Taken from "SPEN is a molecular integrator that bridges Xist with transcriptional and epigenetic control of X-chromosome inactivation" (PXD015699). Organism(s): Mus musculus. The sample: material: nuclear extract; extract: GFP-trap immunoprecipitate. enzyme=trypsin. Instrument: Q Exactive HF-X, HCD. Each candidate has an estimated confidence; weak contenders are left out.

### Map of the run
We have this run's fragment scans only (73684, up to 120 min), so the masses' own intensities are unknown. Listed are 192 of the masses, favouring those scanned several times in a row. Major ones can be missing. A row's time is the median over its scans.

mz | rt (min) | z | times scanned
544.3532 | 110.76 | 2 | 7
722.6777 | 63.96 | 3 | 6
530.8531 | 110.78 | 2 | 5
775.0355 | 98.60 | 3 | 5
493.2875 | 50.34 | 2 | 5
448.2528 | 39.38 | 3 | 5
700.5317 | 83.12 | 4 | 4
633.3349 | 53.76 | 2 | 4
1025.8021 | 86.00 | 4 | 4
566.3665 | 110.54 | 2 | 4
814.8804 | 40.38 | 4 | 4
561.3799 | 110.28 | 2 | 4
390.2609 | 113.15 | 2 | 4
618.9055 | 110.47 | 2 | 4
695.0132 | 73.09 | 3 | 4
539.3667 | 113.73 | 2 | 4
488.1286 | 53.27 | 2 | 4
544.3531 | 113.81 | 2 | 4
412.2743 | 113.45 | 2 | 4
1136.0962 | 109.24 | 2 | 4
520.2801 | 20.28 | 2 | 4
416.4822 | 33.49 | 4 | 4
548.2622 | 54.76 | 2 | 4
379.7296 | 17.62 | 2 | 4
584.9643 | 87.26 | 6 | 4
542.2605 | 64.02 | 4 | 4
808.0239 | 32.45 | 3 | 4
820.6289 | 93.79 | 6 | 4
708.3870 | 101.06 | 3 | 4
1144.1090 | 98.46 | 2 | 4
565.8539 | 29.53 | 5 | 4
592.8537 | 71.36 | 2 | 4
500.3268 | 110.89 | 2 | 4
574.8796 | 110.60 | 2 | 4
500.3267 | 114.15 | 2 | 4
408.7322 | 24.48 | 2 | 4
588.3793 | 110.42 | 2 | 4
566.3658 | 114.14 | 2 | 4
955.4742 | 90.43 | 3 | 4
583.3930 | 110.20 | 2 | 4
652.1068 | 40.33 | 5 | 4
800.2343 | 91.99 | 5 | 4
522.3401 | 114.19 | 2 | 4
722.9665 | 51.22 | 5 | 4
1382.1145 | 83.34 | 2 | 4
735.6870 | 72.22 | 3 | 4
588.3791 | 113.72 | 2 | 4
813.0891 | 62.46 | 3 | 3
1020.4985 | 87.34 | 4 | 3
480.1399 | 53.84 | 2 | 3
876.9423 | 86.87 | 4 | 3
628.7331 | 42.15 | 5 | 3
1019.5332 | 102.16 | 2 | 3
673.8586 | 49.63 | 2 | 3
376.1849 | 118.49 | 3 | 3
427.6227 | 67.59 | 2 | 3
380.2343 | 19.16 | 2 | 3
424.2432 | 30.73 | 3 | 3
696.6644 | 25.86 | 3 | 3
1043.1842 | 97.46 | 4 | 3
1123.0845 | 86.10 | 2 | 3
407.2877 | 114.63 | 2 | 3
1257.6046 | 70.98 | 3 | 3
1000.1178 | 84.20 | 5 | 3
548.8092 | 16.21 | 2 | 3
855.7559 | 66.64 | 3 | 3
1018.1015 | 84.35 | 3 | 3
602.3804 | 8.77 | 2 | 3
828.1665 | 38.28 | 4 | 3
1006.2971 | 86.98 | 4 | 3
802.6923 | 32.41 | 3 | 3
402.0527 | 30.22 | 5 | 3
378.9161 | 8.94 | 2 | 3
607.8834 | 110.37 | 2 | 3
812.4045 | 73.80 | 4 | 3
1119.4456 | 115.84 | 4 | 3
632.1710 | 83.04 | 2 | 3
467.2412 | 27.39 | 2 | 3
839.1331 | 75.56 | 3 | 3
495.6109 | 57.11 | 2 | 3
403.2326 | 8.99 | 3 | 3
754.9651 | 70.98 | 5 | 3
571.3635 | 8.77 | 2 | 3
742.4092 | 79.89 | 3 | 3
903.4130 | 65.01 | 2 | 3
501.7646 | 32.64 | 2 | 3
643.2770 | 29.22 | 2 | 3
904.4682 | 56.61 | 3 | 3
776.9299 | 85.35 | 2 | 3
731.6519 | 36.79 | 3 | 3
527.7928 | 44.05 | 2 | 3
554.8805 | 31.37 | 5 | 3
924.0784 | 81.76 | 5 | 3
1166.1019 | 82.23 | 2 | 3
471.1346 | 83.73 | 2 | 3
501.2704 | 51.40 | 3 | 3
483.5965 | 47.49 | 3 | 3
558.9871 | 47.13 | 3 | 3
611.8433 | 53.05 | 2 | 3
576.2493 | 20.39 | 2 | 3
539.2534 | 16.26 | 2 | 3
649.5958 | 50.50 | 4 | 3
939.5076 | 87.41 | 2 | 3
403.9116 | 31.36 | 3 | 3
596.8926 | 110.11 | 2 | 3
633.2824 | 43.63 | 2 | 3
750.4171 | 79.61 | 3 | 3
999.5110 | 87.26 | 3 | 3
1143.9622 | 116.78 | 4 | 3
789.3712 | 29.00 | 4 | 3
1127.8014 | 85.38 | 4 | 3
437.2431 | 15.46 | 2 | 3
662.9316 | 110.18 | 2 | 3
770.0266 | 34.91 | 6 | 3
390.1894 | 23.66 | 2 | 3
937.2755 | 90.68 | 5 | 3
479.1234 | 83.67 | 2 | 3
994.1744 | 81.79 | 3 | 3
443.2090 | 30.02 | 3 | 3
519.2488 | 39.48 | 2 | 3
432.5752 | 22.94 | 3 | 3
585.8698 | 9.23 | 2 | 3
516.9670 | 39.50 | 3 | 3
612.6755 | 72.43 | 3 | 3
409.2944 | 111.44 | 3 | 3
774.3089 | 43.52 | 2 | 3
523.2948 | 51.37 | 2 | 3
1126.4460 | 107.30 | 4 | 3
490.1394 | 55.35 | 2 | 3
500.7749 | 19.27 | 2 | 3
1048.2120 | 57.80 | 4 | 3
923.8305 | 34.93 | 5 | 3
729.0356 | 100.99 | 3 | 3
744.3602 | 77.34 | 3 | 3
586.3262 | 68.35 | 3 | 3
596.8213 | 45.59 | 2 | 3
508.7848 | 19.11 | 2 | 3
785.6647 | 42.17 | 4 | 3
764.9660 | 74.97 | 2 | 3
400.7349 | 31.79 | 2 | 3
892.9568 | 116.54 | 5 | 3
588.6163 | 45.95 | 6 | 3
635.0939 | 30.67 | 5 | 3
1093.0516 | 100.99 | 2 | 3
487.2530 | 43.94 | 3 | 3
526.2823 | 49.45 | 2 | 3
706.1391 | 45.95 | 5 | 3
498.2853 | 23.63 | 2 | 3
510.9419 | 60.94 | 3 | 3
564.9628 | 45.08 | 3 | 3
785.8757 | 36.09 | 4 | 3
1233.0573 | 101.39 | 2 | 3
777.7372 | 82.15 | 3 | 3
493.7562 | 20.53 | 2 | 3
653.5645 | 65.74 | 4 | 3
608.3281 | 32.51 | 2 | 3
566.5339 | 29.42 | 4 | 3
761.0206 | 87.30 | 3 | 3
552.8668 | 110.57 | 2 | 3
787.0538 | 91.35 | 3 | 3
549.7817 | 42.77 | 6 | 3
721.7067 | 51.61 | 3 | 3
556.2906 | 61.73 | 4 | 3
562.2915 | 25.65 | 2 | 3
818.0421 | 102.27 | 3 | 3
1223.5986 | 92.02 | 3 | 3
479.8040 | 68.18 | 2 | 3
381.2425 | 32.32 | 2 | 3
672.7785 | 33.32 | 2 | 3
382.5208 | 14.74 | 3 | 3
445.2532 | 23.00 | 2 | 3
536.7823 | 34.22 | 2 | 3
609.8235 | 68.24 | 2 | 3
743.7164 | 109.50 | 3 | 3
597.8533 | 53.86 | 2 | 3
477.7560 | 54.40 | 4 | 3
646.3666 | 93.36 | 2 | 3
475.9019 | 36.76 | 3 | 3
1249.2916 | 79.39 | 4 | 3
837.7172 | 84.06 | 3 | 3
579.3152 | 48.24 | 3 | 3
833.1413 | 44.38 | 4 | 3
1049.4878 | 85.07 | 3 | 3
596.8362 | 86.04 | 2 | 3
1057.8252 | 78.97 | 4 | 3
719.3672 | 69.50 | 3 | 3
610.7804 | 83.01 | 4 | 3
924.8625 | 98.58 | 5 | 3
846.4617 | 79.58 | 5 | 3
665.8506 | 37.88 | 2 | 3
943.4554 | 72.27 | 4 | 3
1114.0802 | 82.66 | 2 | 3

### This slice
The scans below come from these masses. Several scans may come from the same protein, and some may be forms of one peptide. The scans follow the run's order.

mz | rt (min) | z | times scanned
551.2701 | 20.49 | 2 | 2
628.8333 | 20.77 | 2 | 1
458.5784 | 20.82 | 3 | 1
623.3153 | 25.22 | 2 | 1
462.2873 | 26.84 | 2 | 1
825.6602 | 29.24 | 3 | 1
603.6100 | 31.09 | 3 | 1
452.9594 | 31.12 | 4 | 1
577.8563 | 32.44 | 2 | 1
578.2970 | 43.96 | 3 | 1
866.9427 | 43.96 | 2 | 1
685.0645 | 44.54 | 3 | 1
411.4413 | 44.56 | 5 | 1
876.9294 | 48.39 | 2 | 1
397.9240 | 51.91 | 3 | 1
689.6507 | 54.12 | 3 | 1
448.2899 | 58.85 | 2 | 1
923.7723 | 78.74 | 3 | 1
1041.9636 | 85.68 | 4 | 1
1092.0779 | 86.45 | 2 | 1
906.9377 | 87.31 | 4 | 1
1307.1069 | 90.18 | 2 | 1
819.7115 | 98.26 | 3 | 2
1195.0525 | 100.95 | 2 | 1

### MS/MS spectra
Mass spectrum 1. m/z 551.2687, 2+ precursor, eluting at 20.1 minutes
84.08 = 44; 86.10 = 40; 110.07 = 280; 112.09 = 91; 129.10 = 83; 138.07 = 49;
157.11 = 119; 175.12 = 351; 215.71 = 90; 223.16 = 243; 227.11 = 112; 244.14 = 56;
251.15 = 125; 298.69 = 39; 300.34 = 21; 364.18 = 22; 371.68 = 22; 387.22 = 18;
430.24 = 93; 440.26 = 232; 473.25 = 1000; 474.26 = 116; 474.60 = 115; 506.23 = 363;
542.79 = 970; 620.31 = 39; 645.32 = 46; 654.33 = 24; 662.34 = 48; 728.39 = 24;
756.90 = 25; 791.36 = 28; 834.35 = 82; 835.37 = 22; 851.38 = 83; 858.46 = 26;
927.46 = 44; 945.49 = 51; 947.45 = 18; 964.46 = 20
Ranked matches:
1) HIMMERER: 0.90
Ions assigned: 86.10 = immonium L/I, 110.07 = immonium H, 112.09 = immonium R-17, 157.11 = y1-18, 175.12 = y1, 223.16 = a2, 251.15 = b2, 364.18 = b3-18, 834.35 = y6-17, 851.38 = y6, 947.45 = y7-17, 964.46 = y7

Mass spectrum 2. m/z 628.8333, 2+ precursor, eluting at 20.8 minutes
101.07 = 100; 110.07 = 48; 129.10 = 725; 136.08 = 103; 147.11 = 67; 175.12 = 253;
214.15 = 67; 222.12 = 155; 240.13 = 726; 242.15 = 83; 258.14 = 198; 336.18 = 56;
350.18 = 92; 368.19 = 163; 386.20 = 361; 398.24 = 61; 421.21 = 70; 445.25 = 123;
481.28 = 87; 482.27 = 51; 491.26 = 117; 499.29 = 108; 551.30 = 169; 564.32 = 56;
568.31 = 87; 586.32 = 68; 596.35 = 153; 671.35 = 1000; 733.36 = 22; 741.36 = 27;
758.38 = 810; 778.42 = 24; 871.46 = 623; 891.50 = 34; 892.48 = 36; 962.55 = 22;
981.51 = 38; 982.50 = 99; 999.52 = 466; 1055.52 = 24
Ranked matches:
1) EKQLSPEAQAR: 0.99
Ions assigned: 101.07 = immonium Q, 175.12 = y1, 214.15 = int QL-28, 240.13 = b2-18, 242.15 = int QL, 258.14 = b2, 336.18 = y6^2+, 368.19 = b3-18, 386.20 = b3, 445.25 = y4, 481.28 = b4-18, 491.26 = y9-18^2+, 499.29 = b4, 564.32 = y10^2+, 568.31 = b5-18, 586.32 = b5, 671.35 = y6, 758.38 = y7, 871.46 = y8, 981.51 = y9-18, 982.50 = y9-17, 999.52 = y9

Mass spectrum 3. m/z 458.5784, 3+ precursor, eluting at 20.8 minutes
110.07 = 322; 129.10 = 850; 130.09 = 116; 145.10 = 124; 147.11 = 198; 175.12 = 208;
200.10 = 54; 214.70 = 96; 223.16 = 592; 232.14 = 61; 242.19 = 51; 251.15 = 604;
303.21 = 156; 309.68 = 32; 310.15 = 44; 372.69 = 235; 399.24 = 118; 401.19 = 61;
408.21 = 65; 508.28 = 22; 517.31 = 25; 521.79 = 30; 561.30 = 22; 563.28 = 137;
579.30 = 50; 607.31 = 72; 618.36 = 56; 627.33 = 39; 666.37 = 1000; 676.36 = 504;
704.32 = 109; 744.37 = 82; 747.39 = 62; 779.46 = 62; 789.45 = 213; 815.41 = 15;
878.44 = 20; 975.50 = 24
Ranked matches:
1) KAGAAPMETVDKR: 0.90
Ions assigned: 175.12 = y1, 303.21 = y2, 309.68 = y5^2+, 399.24 = b5, 517.31 = y4, 618.36 = y5, 627.33 = b7, 747.39 = y6, 878.44 = y7, 975.50 = y8

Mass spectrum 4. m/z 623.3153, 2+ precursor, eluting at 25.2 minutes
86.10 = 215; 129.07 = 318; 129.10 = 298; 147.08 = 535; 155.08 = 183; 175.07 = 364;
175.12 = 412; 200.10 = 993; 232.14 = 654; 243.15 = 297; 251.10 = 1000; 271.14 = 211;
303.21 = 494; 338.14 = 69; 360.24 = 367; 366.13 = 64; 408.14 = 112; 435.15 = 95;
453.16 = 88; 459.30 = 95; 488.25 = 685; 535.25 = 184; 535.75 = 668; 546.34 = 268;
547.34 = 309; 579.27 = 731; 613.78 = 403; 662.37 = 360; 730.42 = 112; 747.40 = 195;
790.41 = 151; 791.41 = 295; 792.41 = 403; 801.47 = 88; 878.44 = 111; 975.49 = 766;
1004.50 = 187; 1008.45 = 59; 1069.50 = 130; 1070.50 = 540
Compared with scan 3, the neutral mass is about 128.10 Da lighter. Recurring here: scan 3's y1, y2, y6, y7 and y8. Shifted by that mass: scan 3's b5 to 271.14 (b4 here).
Ranked matches:
1) AGAAPMETVDKR: 0.99
Ions assigned: 129.07 = b2, 175.12 = y1, 200.10 = b3, 243.15 = a4, 271.14 = b4, 303.21 = y2, 488.25 = y8^2+, 747.40 = y6, 878.44 = y7, 975.49 = y8

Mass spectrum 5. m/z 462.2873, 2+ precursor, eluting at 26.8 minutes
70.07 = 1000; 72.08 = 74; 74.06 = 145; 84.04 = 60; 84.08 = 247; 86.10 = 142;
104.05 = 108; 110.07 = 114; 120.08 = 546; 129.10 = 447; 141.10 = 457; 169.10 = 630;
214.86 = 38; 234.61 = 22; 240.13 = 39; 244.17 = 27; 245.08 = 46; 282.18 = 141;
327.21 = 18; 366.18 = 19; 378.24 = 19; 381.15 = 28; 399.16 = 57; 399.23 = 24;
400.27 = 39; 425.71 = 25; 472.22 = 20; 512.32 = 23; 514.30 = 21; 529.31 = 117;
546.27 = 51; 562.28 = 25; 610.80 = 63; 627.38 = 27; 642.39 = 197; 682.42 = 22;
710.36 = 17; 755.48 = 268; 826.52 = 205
Ranked matches:
1) PALLERPK: 0.99
Ions assigned: 70.07 = immonium P, 84.04 = immonium E-18, 84.08 = immonium K-17, 86.10 = immonium L/I, 129.10 = y1-18, 141.10 = a2, 169.10 = b2, 244.17 = y2, 282.18 = b3, 378.24 = y6^2+, 399.23 = int LER, 400.27 = y3, 512.32 = int LLER, 529.31 = y4, 642.39 = y5, 755.48 = y6, 826.52 = y7

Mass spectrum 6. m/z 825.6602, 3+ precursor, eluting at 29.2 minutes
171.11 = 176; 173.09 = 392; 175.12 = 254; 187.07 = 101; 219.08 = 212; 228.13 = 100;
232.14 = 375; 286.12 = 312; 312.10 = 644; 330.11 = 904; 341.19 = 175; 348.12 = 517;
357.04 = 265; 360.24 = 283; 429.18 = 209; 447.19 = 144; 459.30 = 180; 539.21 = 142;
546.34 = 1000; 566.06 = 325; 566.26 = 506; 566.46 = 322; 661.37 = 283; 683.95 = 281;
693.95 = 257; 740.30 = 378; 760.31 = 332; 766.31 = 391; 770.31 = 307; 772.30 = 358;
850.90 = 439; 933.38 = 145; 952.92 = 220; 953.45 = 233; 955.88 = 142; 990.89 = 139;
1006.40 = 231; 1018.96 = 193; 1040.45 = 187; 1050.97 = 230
Ranked matches: no peptide assigned

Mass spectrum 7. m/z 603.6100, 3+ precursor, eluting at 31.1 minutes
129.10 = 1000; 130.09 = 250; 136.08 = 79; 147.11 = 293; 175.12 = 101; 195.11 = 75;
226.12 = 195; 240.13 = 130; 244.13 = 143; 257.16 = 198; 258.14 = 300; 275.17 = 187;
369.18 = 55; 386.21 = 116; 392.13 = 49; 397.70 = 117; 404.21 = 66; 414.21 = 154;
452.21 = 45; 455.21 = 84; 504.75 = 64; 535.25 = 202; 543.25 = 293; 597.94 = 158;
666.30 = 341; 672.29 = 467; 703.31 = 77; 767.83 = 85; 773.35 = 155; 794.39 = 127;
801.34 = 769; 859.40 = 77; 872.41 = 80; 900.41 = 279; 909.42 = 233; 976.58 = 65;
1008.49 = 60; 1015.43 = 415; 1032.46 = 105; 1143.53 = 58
Ranked matches:
1) RQEEEEVDKMMEQK: 0.99
Ions assigned: 129.10 = y1-18, 130.09 = y1-17, 147.11 = y1, 244.13 = int DK, 257.16 = y2-18, 258.14 = y2-17, 275.17 = y2, 386.21 = y3-18, 392.13 = int MME, 397.70 = y6^2+, 404.21 = y3, 414.21 = b3, 455.21 = y7^2+, 504.75 = y8^2+, 535.25 = y4, 543.25 = b4, 597.94 = precursor-17^3+, 666.30 = y5, 672.29 = b5, 703.31 = b11^2+, 767.83 = b12^2+, 773.35 = a6, 794.39 = y6, 801.34 = b6, 872.41 = a7, 900.41 = b7, 909.42 = y7, 1008.49 = y8, 1015.43 = b8, 1143.53 = b9

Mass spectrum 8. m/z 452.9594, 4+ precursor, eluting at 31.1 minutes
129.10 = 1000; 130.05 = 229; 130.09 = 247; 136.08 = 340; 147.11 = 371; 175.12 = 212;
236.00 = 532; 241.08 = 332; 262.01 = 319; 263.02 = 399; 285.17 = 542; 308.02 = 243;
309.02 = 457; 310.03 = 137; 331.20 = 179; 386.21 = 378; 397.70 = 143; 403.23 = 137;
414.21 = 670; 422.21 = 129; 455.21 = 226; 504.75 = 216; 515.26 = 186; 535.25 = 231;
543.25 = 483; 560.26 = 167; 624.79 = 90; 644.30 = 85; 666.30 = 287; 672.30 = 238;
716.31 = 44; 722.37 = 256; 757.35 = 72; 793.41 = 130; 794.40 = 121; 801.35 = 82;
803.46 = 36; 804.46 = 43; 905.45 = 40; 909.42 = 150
Same neutral mass as scan 7, in a different charge state and at about the same time. Recurring here: scan 7's y1, y4, y5, y6, y6^2+, y7, y7^2+ and y8^2+.
Ranked matches:
1) RQEEEEVDKMMEQK: 0.99
Ions assigned: 129.10 = y1-18, 130.09 = y1-17, 147.11 = y1, 285.17 = b2, 386.21 = a3, 397.70 = y6^2+, 414.21 = b3, 455.21 = y7^2+, 504.75 = y8^2+, 515.26 = a4, 535.25 = y4, 543.25 = b4, 560.26 = y9-18^2+, 624.79 = y10-18^2+, 644.30 = a5, 666.30 = y5, 672.30 = b5, 794.40 = y6, 909.42 = y7

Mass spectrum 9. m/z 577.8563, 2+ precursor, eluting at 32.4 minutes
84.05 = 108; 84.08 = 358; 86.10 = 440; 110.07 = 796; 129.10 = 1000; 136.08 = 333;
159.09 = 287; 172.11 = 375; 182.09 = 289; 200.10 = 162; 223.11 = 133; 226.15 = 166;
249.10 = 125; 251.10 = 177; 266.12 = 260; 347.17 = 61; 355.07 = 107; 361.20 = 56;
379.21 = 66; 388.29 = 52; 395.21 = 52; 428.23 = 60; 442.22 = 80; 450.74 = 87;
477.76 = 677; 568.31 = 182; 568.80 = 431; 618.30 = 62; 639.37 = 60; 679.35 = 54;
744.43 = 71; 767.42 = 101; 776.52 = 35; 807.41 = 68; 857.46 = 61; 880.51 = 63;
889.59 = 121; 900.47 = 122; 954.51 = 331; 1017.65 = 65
Ranked matches:
1) HQLFLQLKK: 0.99
Ions assigned: 84.05 = immonium Q-17, 84.08 = immonium K-17, 86.10 = immonium L/I, 110.07 = immonium H, 129.10 = y1-18, 249.10 = b2-17, 266.12 = b2, 361.20 = b3-18, 379.21 = b3, 388.29 = y3, 639.37 = b5, 767.42 = b6, 880.51 = b7, 889.59 = y7, 1017.65 = y8

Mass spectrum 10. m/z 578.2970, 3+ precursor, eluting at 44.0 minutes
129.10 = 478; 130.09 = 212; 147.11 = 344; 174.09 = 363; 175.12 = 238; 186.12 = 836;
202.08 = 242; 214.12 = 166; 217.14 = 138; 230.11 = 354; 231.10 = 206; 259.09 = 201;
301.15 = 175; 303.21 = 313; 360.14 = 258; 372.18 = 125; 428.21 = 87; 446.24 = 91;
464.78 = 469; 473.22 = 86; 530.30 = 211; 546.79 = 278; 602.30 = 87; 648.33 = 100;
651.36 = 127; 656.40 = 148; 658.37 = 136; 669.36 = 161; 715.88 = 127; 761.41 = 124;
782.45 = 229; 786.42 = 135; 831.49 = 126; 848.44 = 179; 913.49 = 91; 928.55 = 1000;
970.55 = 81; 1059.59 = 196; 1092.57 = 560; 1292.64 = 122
Ranked matches:
1) NSTEEIMPSDKQLIK: 0.99
Ions assigned: 129.10 = y1-18, 130.09 = y1-17, 147.11 = y1, 174.09 = a2, 202.08 = b2, 360.14 = int TEE, 372.18 = int EEI, 428.21 = int PSDK, 464.78 = y8^2+, 473.22 = int TEEI, 530.30 = y9^2+, 651.36 = y11^2+, 669.36 = int PSDKQL, 715.88 = y12^2+, 831.49 = y7, 928.55 = y8, 1059.59 = y9

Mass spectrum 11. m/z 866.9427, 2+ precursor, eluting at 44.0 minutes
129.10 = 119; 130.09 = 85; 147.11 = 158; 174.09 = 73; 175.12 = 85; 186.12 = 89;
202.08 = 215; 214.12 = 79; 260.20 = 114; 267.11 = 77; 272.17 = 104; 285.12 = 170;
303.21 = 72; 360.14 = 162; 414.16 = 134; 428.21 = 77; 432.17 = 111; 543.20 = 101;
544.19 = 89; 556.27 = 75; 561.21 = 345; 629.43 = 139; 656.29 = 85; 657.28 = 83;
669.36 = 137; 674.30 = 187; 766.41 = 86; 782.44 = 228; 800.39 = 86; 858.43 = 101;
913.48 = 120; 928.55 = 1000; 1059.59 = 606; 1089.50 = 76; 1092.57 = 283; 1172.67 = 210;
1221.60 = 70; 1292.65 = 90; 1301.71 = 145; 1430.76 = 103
The same neutral mass as scan 10, in a different charge state and at about the same time. Recurring here: that scan's b2, y1, y8 and y9.
Ranked matches:
1) NSTEEIMPSDKQLIK: 0.99
Ions assigned: 129.10 = y1-18, 130.09 = y1-17, 147.11 = y1, 174.09 = a2, 202.08 = b2, 260.20 = y2, 285.12 = b3-18, 360.14 = int TEE, 414.16 = b4-18, 428.21 = int PSDK, 432.17 = b4, 543.20 = b5-18, 544.19 = b5-17, 556.27 = int PSDKQ, 561.21 = b5, 629.43 = y5, 656.29 = b6-18, 657.28 = b6-17, 669.36 = int PSDKQL, 674.30 = b6, 766.41 = y13^2+, 858.43 = precursor-17^2+, 928.55 = y8, 1059.59 = y9, 1172.67 = y10, 1301.71 = y11, 1430.76 = y12

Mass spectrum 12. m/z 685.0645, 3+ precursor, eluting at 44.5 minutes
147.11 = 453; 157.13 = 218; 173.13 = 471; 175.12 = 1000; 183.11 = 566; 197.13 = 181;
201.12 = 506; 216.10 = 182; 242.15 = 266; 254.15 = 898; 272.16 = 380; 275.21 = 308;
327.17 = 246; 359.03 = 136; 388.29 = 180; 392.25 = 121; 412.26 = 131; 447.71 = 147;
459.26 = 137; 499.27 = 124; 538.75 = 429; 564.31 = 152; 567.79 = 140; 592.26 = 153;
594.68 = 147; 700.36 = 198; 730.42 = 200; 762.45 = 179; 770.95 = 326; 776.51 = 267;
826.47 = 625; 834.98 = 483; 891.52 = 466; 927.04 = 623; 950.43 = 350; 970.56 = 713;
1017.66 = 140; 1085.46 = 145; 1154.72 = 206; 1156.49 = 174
Ranked matches:
1) LSALQEEKHQLFLQLKK: 0.99
Ions assigned: 147.11 = y1, 173.13 = a2, 183.11 = b2-18, 201.12 = b2, 242.15 = int LQ, 254.15 = b3-18, 272.16 = b3, 275.21 = y2, 388.29 = y3, 594.68 = y14^3+, 770.95 = y12^2+, 776.51 = y6, 826.47 = y13-17^2+, 834.98 = y13^2+, 891.52 = y14^2+, 927.04 = y15^2+, 970.56 = y16^2+, 1017.66 = y8, 1154.72 = y9

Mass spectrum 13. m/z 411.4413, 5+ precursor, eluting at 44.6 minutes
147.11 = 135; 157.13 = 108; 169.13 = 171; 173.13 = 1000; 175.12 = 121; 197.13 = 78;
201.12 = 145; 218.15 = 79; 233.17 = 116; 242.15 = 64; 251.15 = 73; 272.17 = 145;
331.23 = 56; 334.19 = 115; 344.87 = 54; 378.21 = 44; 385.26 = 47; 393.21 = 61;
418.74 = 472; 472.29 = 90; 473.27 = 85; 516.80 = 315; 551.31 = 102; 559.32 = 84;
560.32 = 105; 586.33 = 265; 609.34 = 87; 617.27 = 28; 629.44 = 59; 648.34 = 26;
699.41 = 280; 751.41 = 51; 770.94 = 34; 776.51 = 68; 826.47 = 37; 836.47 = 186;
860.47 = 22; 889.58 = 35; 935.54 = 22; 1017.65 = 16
Same neutral mass as scan 12, in a different charge state and at about the same time. Recurring here: scan 12's b2, y1, y6, y8 and y12^2+.
Ranked matches:
1) LSALQEEKHQLFLQLKK: 0.90
Ions assigned: 147.11 = y1, 173.13 = a2, 201.12 = b2, 629.44 = y5, 770.94 = y12^2+, 776.51 = y6, 826.47 = y13-17^2+, 889.58 = y7, 1017.65 = y8
Further peaks fit a co-eluting peptide: SIPVHLNSLPR, 3+, precursor 411.58. Ions: 175.12 = y1, 272.17 = y2, 385.26 = y3, 472.29 = y4, 586.33 = y5, 699.41 = y6, 836.47 = y7

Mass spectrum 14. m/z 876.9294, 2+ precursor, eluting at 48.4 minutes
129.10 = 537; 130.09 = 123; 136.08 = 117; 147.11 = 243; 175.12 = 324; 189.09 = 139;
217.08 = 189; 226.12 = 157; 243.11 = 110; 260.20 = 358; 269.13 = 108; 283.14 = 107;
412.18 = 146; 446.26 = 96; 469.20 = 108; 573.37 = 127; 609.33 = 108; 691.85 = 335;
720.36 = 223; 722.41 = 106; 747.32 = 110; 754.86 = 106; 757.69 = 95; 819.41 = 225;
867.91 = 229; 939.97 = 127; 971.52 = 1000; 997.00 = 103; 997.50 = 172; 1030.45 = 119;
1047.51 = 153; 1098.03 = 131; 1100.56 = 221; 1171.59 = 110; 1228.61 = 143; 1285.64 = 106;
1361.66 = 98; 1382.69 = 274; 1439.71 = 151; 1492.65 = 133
Ranked matches:
1) GGGAAGPGGAEPGEDTALLR: 0.99
Ions assigned: 175.12 = y1, 189.09 = int DT-28, 217.08 = int DT, 226.12 = int AGP, 243.11 = b4, 269.13 = int GPGG, 283.14 = int AGPG, 412.18 = int PGGAE, 573.37 = y5, 691.85 = y14^2+, 720.36 = y15^2+, 971.52 = y9, 1100.56 = y10, 1171.59 = y11, 1228.61 = y12, 1285.64 = y13, 1382.69 = y14, 1439.71 = y15

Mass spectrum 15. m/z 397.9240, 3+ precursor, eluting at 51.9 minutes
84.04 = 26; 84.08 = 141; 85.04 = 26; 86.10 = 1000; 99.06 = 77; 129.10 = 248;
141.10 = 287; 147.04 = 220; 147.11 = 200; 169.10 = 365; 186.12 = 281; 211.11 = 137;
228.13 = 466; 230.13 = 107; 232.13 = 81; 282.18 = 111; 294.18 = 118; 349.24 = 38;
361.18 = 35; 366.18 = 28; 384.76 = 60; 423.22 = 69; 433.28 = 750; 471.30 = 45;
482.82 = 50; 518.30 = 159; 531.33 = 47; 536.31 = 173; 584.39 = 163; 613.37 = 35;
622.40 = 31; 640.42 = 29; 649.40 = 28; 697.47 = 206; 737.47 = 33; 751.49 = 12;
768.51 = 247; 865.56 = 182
Ranked matches:
1) LNVPAILRAPK: 0.99
Ions assigned: 84.08 = immonium K-17, 86.10 = immonium L/I, 129.10 = y1-18, 141.10 = int PA-28, 147.11 = y1, 169.10 = int PA, 211.11 = b2-17, 228.13 = b2, 282.18 = int PAI, 349.24 = y6^2+, 384.76 = y7^2+, 433.28 = y8^2+, 471.30 = y4, 482.82 = y9^2+, 531.33 = y10-17^2+, 584.39 = y5, 622.40 = int PAILRA, 697.47 = y6, 768.51 = y7, 865.56 = y8

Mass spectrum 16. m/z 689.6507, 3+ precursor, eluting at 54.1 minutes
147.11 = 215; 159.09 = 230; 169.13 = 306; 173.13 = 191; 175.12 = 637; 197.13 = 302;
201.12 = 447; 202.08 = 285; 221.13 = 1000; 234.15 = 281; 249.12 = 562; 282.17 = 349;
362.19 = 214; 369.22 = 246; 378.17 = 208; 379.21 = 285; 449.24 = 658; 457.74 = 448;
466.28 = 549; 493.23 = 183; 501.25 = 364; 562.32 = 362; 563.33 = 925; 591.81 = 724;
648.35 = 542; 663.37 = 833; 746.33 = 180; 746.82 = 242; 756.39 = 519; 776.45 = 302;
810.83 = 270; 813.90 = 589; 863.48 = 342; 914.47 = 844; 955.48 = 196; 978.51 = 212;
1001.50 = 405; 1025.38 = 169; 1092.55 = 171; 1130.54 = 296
Ranked matches:
1) NSADDEELTNDSLTLSQSK: 0.99
Ions assigned: 147.11 = y1, 202.08 = b2, 234.15 = y2, 449.24 = y4, 562.32 = y5, 663.37 = y6, 776.45 = y7, 978.51 = y9, 1092.55 = y10

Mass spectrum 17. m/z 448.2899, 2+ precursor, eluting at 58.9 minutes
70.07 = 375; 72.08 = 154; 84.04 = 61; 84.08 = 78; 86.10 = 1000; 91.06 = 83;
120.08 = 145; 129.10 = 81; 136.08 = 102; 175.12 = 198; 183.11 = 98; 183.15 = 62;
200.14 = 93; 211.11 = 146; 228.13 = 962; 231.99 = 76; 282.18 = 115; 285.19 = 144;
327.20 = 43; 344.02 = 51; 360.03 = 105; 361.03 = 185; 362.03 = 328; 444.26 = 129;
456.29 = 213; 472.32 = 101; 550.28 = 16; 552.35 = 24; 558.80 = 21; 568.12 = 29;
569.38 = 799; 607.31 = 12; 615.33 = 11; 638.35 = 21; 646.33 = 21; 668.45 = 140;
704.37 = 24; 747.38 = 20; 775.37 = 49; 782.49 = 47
Compared with scan 15, this peptide measures about 296.18 Da lighter. Recurring here: scan 15's b2. Shifted by that mass, divided by the ion's charge: scan 15's y4 to 175.12 (y1 here), y7 to 472.32 (y4 here), y8 to 569.38 (y5 here), y8^2+ to 285.19 (y5^2+ here).
Ranked matches:
1) LNVPAILR: 0.99
Ions assigned: 70.07 = immonium P, 72.08 = immonium V, 86.10 = immonium L/I, 175.12 = y1, 200.14 = a2, 211.11 = b2-17, 228.13 = b2, 282.18 = int PAI, 285.19 = y5^2+, 327.20 = b3, 472.32 = y4, 552.35 = y5-17, 569.38 = y5, 668.45 = y6, 782.49 = y7

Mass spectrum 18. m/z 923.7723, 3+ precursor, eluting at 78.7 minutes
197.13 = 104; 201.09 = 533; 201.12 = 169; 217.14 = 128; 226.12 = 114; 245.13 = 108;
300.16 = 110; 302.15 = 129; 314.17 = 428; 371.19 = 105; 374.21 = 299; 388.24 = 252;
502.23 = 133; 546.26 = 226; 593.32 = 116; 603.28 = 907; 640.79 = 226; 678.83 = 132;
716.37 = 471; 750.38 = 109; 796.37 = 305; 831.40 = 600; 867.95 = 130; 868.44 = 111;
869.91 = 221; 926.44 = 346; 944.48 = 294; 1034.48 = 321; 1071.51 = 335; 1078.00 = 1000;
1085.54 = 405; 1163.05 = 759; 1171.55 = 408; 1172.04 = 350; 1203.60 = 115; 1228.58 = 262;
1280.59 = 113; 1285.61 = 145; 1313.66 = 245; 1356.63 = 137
Ranked matches:
1) AELMGISTDIFPVDNSDTSSSVDGRR: 0.90
Ions assigned: 197.13 = int PV, 201.09 = b2, 201.12 = int IS, 217.14 = int LM-28, 245.13 = int LM, 302.15 = int LMG, 314.17 = b3, 388.24 = y3, 502.23 = b5, 640.79 = y12^2+, 796.37 = y15^2+, 869.91 = y16^2+, 926.44 = y17^2+, 1034.48 = y19^2+, 1078.00 = y20^2+, 1163.05 = y22^2+, 1228.58 = y23^2+, 1280.59 = y12

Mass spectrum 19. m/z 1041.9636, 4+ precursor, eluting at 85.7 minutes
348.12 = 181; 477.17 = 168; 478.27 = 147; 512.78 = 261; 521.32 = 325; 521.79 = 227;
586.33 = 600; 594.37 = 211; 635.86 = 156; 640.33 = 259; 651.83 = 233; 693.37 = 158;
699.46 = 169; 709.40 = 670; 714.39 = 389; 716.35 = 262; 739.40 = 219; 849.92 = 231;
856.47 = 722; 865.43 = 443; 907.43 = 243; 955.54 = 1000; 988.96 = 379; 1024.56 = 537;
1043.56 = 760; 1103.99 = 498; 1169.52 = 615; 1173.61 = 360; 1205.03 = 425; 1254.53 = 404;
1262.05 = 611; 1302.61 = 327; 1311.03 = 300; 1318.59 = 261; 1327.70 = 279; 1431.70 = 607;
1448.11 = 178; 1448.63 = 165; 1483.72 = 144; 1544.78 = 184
Ranked matches:
1) NRPLLDFVSMEELNAMDDYDS(+79.97)EDDNDWRPTVVKR: 0.95
Ions assigned: 348.12 = int SME, 477.17 = int SMEE, 478.27 = b8^2+, 512.78 = b9-18^2+, 521.32 = y8^2+, 521.79 = b9^2+, 594.37 = b5, 635.86 = y10^2+, 651.83 = b11^2+, 693.37 = y11^2+, 699.46 = y6, 709.40 = b6, 716.35 = b12^2+, 849.92 = y14-98^2+, 856.47 = b7, 865.43 = b15^2+, 907.43 = y15-98^2+, 955.54 = b8, 988.96 = y16-98^2+, 1024.56 = b9-18, 1103.99 = y18-98^2+, 1169.52 = y19-98^2+, 1173.61 = b10, 1205.03 = y20-98^2+, 1262.05 = y21-98^2+, 1311.03 = y21^2+, 1318.59 = y22-98^2+, 1431.70 = b12, 1483.72 = y12-17, 1544.78 = b13

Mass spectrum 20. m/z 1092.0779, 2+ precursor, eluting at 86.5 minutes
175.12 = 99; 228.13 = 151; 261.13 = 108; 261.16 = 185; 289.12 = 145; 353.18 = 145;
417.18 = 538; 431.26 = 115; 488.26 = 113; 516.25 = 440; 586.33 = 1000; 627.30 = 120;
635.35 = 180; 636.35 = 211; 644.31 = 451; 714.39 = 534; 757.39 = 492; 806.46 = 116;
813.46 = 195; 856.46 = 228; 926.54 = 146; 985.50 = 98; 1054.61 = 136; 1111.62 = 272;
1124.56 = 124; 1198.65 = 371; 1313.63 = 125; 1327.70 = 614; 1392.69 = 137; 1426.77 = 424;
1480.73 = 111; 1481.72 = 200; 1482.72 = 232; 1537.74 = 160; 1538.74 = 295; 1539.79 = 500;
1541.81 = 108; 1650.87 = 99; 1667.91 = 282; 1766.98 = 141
Ranked matches:
1) LPLDFSNTPSRVENANLPAK: 0.40
2) DVKLPVQLQRAM(+15.99)AAEAEAAR: 0.20
3) another sequence or form: 0.40
Ions assigned (top candidate): 586.33 = b5, 856.46 = y8, 985.50 = b9, 1111.62 = y10, 1198.65 = y11, 1327.70 = b12

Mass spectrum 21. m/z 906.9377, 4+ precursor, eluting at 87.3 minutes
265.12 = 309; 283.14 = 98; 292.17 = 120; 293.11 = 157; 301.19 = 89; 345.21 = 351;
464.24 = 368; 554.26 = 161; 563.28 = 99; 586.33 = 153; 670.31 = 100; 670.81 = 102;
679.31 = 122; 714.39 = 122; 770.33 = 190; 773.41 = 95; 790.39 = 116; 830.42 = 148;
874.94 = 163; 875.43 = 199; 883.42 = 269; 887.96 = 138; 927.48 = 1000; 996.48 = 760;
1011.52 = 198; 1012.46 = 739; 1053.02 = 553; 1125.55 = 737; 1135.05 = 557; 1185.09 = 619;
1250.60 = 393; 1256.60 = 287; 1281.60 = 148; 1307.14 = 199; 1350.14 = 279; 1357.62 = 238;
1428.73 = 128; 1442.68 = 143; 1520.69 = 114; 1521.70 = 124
Ranked matches:
1) KYFDSELELMTYINENWDRLHPGELADTPK: 0.99
Ions assigned: 265.12 = int TY, 292.17 = b2, 345.21 = y3, 464.24 = y9^2+, 554.26 = b4, 563.28 = b9^2+, 670.31 = b11-18^2+, 670.81 = b11-17^2+, 679.31 = b11^2+, 770.33 = b6, 773.41 = y7, 790.39 = y20^3+, 830.42 = y8, 874.94 = y15^2+, 883.42 = b7, 927.48 = y9, 996.48 = y17^2+, 1012.46 = b8, 1053.02 = y18^2+, 1125.55 = b9, 1185.09 = y20^2+, 1250.60 = y21^2+, 1256.60 = b10, 1307.14 = y22^2+, 1357.62 = b11, 1520.69 = b12, 1521.70 = b12 isotope

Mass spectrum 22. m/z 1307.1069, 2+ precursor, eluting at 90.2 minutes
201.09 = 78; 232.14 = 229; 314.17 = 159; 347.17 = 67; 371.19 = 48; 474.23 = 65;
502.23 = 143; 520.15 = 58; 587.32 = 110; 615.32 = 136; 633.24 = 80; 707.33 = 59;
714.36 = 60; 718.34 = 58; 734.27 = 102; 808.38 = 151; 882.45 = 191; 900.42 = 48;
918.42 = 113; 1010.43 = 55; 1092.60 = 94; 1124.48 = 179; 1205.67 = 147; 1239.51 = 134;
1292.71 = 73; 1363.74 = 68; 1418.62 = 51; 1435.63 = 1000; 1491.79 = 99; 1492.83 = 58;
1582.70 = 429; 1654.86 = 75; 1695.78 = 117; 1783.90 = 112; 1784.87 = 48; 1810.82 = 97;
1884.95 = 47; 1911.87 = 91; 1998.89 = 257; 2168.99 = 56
Against scan 18, the neutral mass is about 156.10 Da lighter. The peaks in common include scan 18's b2, b3 and b5. Moved by the same mass: that scan's y3 to 232.14 (y2 here), y12 to 1124.48 (y11 here).
Ranked matches:
1) AELMGISTDIFPVDNSDTSSSVDGR: 0.99
Ions assigned: 201.09 = b2, 232.14 = y2, 314.17 = b3, 347.17 = y3, 502.23 = b5, 587.32 = a6, 615.32 = b6, 707.33 = y7, 808.38 = y8, 900.42 = b9-18, 918.42 = b9, 1010.43 = y10, 1124.48 = y11, 1239.51 = y12, 1435.63 = y14, 1582.70 = y15, 1695.78 = y16, 1810.82 = y17, 1911.87 = y18, 1998.89 = y19, 2168.99 = y21

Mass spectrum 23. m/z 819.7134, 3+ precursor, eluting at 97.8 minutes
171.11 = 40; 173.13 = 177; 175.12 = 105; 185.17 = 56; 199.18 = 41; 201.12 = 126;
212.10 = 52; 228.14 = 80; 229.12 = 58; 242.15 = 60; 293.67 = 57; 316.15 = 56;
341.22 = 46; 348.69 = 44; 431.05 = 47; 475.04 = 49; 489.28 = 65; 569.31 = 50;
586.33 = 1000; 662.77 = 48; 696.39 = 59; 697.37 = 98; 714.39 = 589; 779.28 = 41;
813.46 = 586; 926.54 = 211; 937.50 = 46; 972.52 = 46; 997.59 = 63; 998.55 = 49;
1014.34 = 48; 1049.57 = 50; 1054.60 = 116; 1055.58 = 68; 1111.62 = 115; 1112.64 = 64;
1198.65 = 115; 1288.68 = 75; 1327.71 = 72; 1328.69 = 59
Ranked matches: no confident match

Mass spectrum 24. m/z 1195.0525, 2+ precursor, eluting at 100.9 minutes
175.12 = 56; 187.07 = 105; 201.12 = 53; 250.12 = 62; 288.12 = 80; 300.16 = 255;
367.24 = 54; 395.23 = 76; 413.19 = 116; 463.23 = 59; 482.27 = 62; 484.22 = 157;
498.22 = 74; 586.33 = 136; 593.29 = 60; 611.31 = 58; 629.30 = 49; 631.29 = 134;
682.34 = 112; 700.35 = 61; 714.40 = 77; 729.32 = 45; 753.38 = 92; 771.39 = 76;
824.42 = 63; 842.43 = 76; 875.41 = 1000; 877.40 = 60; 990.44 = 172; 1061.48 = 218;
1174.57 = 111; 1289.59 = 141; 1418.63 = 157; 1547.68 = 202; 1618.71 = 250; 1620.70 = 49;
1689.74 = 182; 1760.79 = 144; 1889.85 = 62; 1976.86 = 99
Ranked matches:
1) EGLLSEAAAEEDIADPFFAYCK: 0.99
Ions assigned: 187.07 = b2, 201.12 = int LS, 250.12 = y2, 288.12 = int SEA, 300.16 = b3, 395.23 = b4-18, 413.19 = y3, 463.23 = int PFFA, 482.27 = b5-18, 484.22 = y4, 611.31 = b6-18, 631.29 = y5, 682.34 = b7-18, 700.35 = b7, 753.38 = b8-18, 771.39 = b8, 824.42 = b9-18, 842.43 = b9, 875.41 = y7, 990.44 = y8, 1061.48 = y9, 1174.57 = y10, 1289.59 = y11, 1418.63 = y12, 1547.68 = y13, 1618.71 = y14, 1689.74 = y15, 1760.79 = y16, 1889.85 = y17, 1976.86 = y18

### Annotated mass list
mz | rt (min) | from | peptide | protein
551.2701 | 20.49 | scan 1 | HIMMERER | Gps2
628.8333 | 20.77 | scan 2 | EKQLSPEAQAR | Phf14
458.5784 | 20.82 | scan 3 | KAGAAPMETVDKR | Selenoh
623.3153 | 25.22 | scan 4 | AGAAPMETVDKR | Selenoh
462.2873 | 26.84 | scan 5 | PALLERPK | Gps2
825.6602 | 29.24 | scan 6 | unknown | -
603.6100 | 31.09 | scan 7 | RQEEEEVDKMMEQK | Gps2
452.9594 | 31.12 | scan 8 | RQEEEEVDKMMEQK | Gps2
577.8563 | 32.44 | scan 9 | HQLFLQLKK | Gps2
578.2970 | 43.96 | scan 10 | NSTEEIMPSDKQLIK | Phf14
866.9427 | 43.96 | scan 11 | NSTEEIMPSDKQLIK | Phf14
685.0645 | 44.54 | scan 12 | LSALQEEKHQLFLQLKK | Gps2
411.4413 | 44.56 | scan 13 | LSALQEEKHQLFLQLKK | Gps2
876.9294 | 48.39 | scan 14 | GGGAAGPGGAEPGEDTALLR | Kmt2b
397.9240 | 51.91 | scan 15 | LNVPAILRAPK | Phf14
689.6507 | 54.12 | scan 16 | NSADDEELTNDSLTLSQSK | Phf14
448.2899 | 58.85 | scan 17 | LNVPAILR | Phf14
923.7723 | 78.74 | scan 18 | AELMGISTDIFPVDNSDTSSSVDGRR | Phf14
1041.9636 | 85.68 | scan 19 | NRPLLDFVSMEELNAMDDYDS(+79.97)EDDNDWRPTVVKR | Phf14
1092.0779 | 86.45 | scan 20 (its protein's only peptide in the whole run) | LPLDFSNTPSRVENANLPAK (only a guess) | Nhs, if the peptide is right (rests on one peptide)
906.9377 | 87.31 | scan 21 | KYFDSELELMTYINENWDRLHPGELADTPK | Mtf2
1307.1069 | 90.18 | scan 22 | AELMGISTDIFPVDNSDTSSSVDGR | Phf14
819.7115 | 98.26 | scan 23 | unknown | -
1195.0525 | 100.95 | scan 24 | EGLLSEAAAEEDIADPFFAYCK | Phf14

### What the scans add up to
- Scans 1, 5, 7, 8, 9, 12 and 13: 5 peptides of G protein pathway suppressor 2 (Gps2, Q921N8). These scans cover residues 2-9, 21-28, 30-43 and 76-92 of its 327 residues.
- Scans 2, 10, 11, 15, 16, 17, 18, 19, 22 and 24: 9 peptides of PHD finger protein 14 (Phf14, Q9D4H9). These scans cover residues 83-97, 181-214, 272-290, 468-489, 519-529, 576-601 and 687-697 of its 941 residues.
- Scans 3 and 4: 2 peptides of Selenoprotein H (Selenoh, Q3UQA7). These scans cover residues 9-21 of its 116 residues.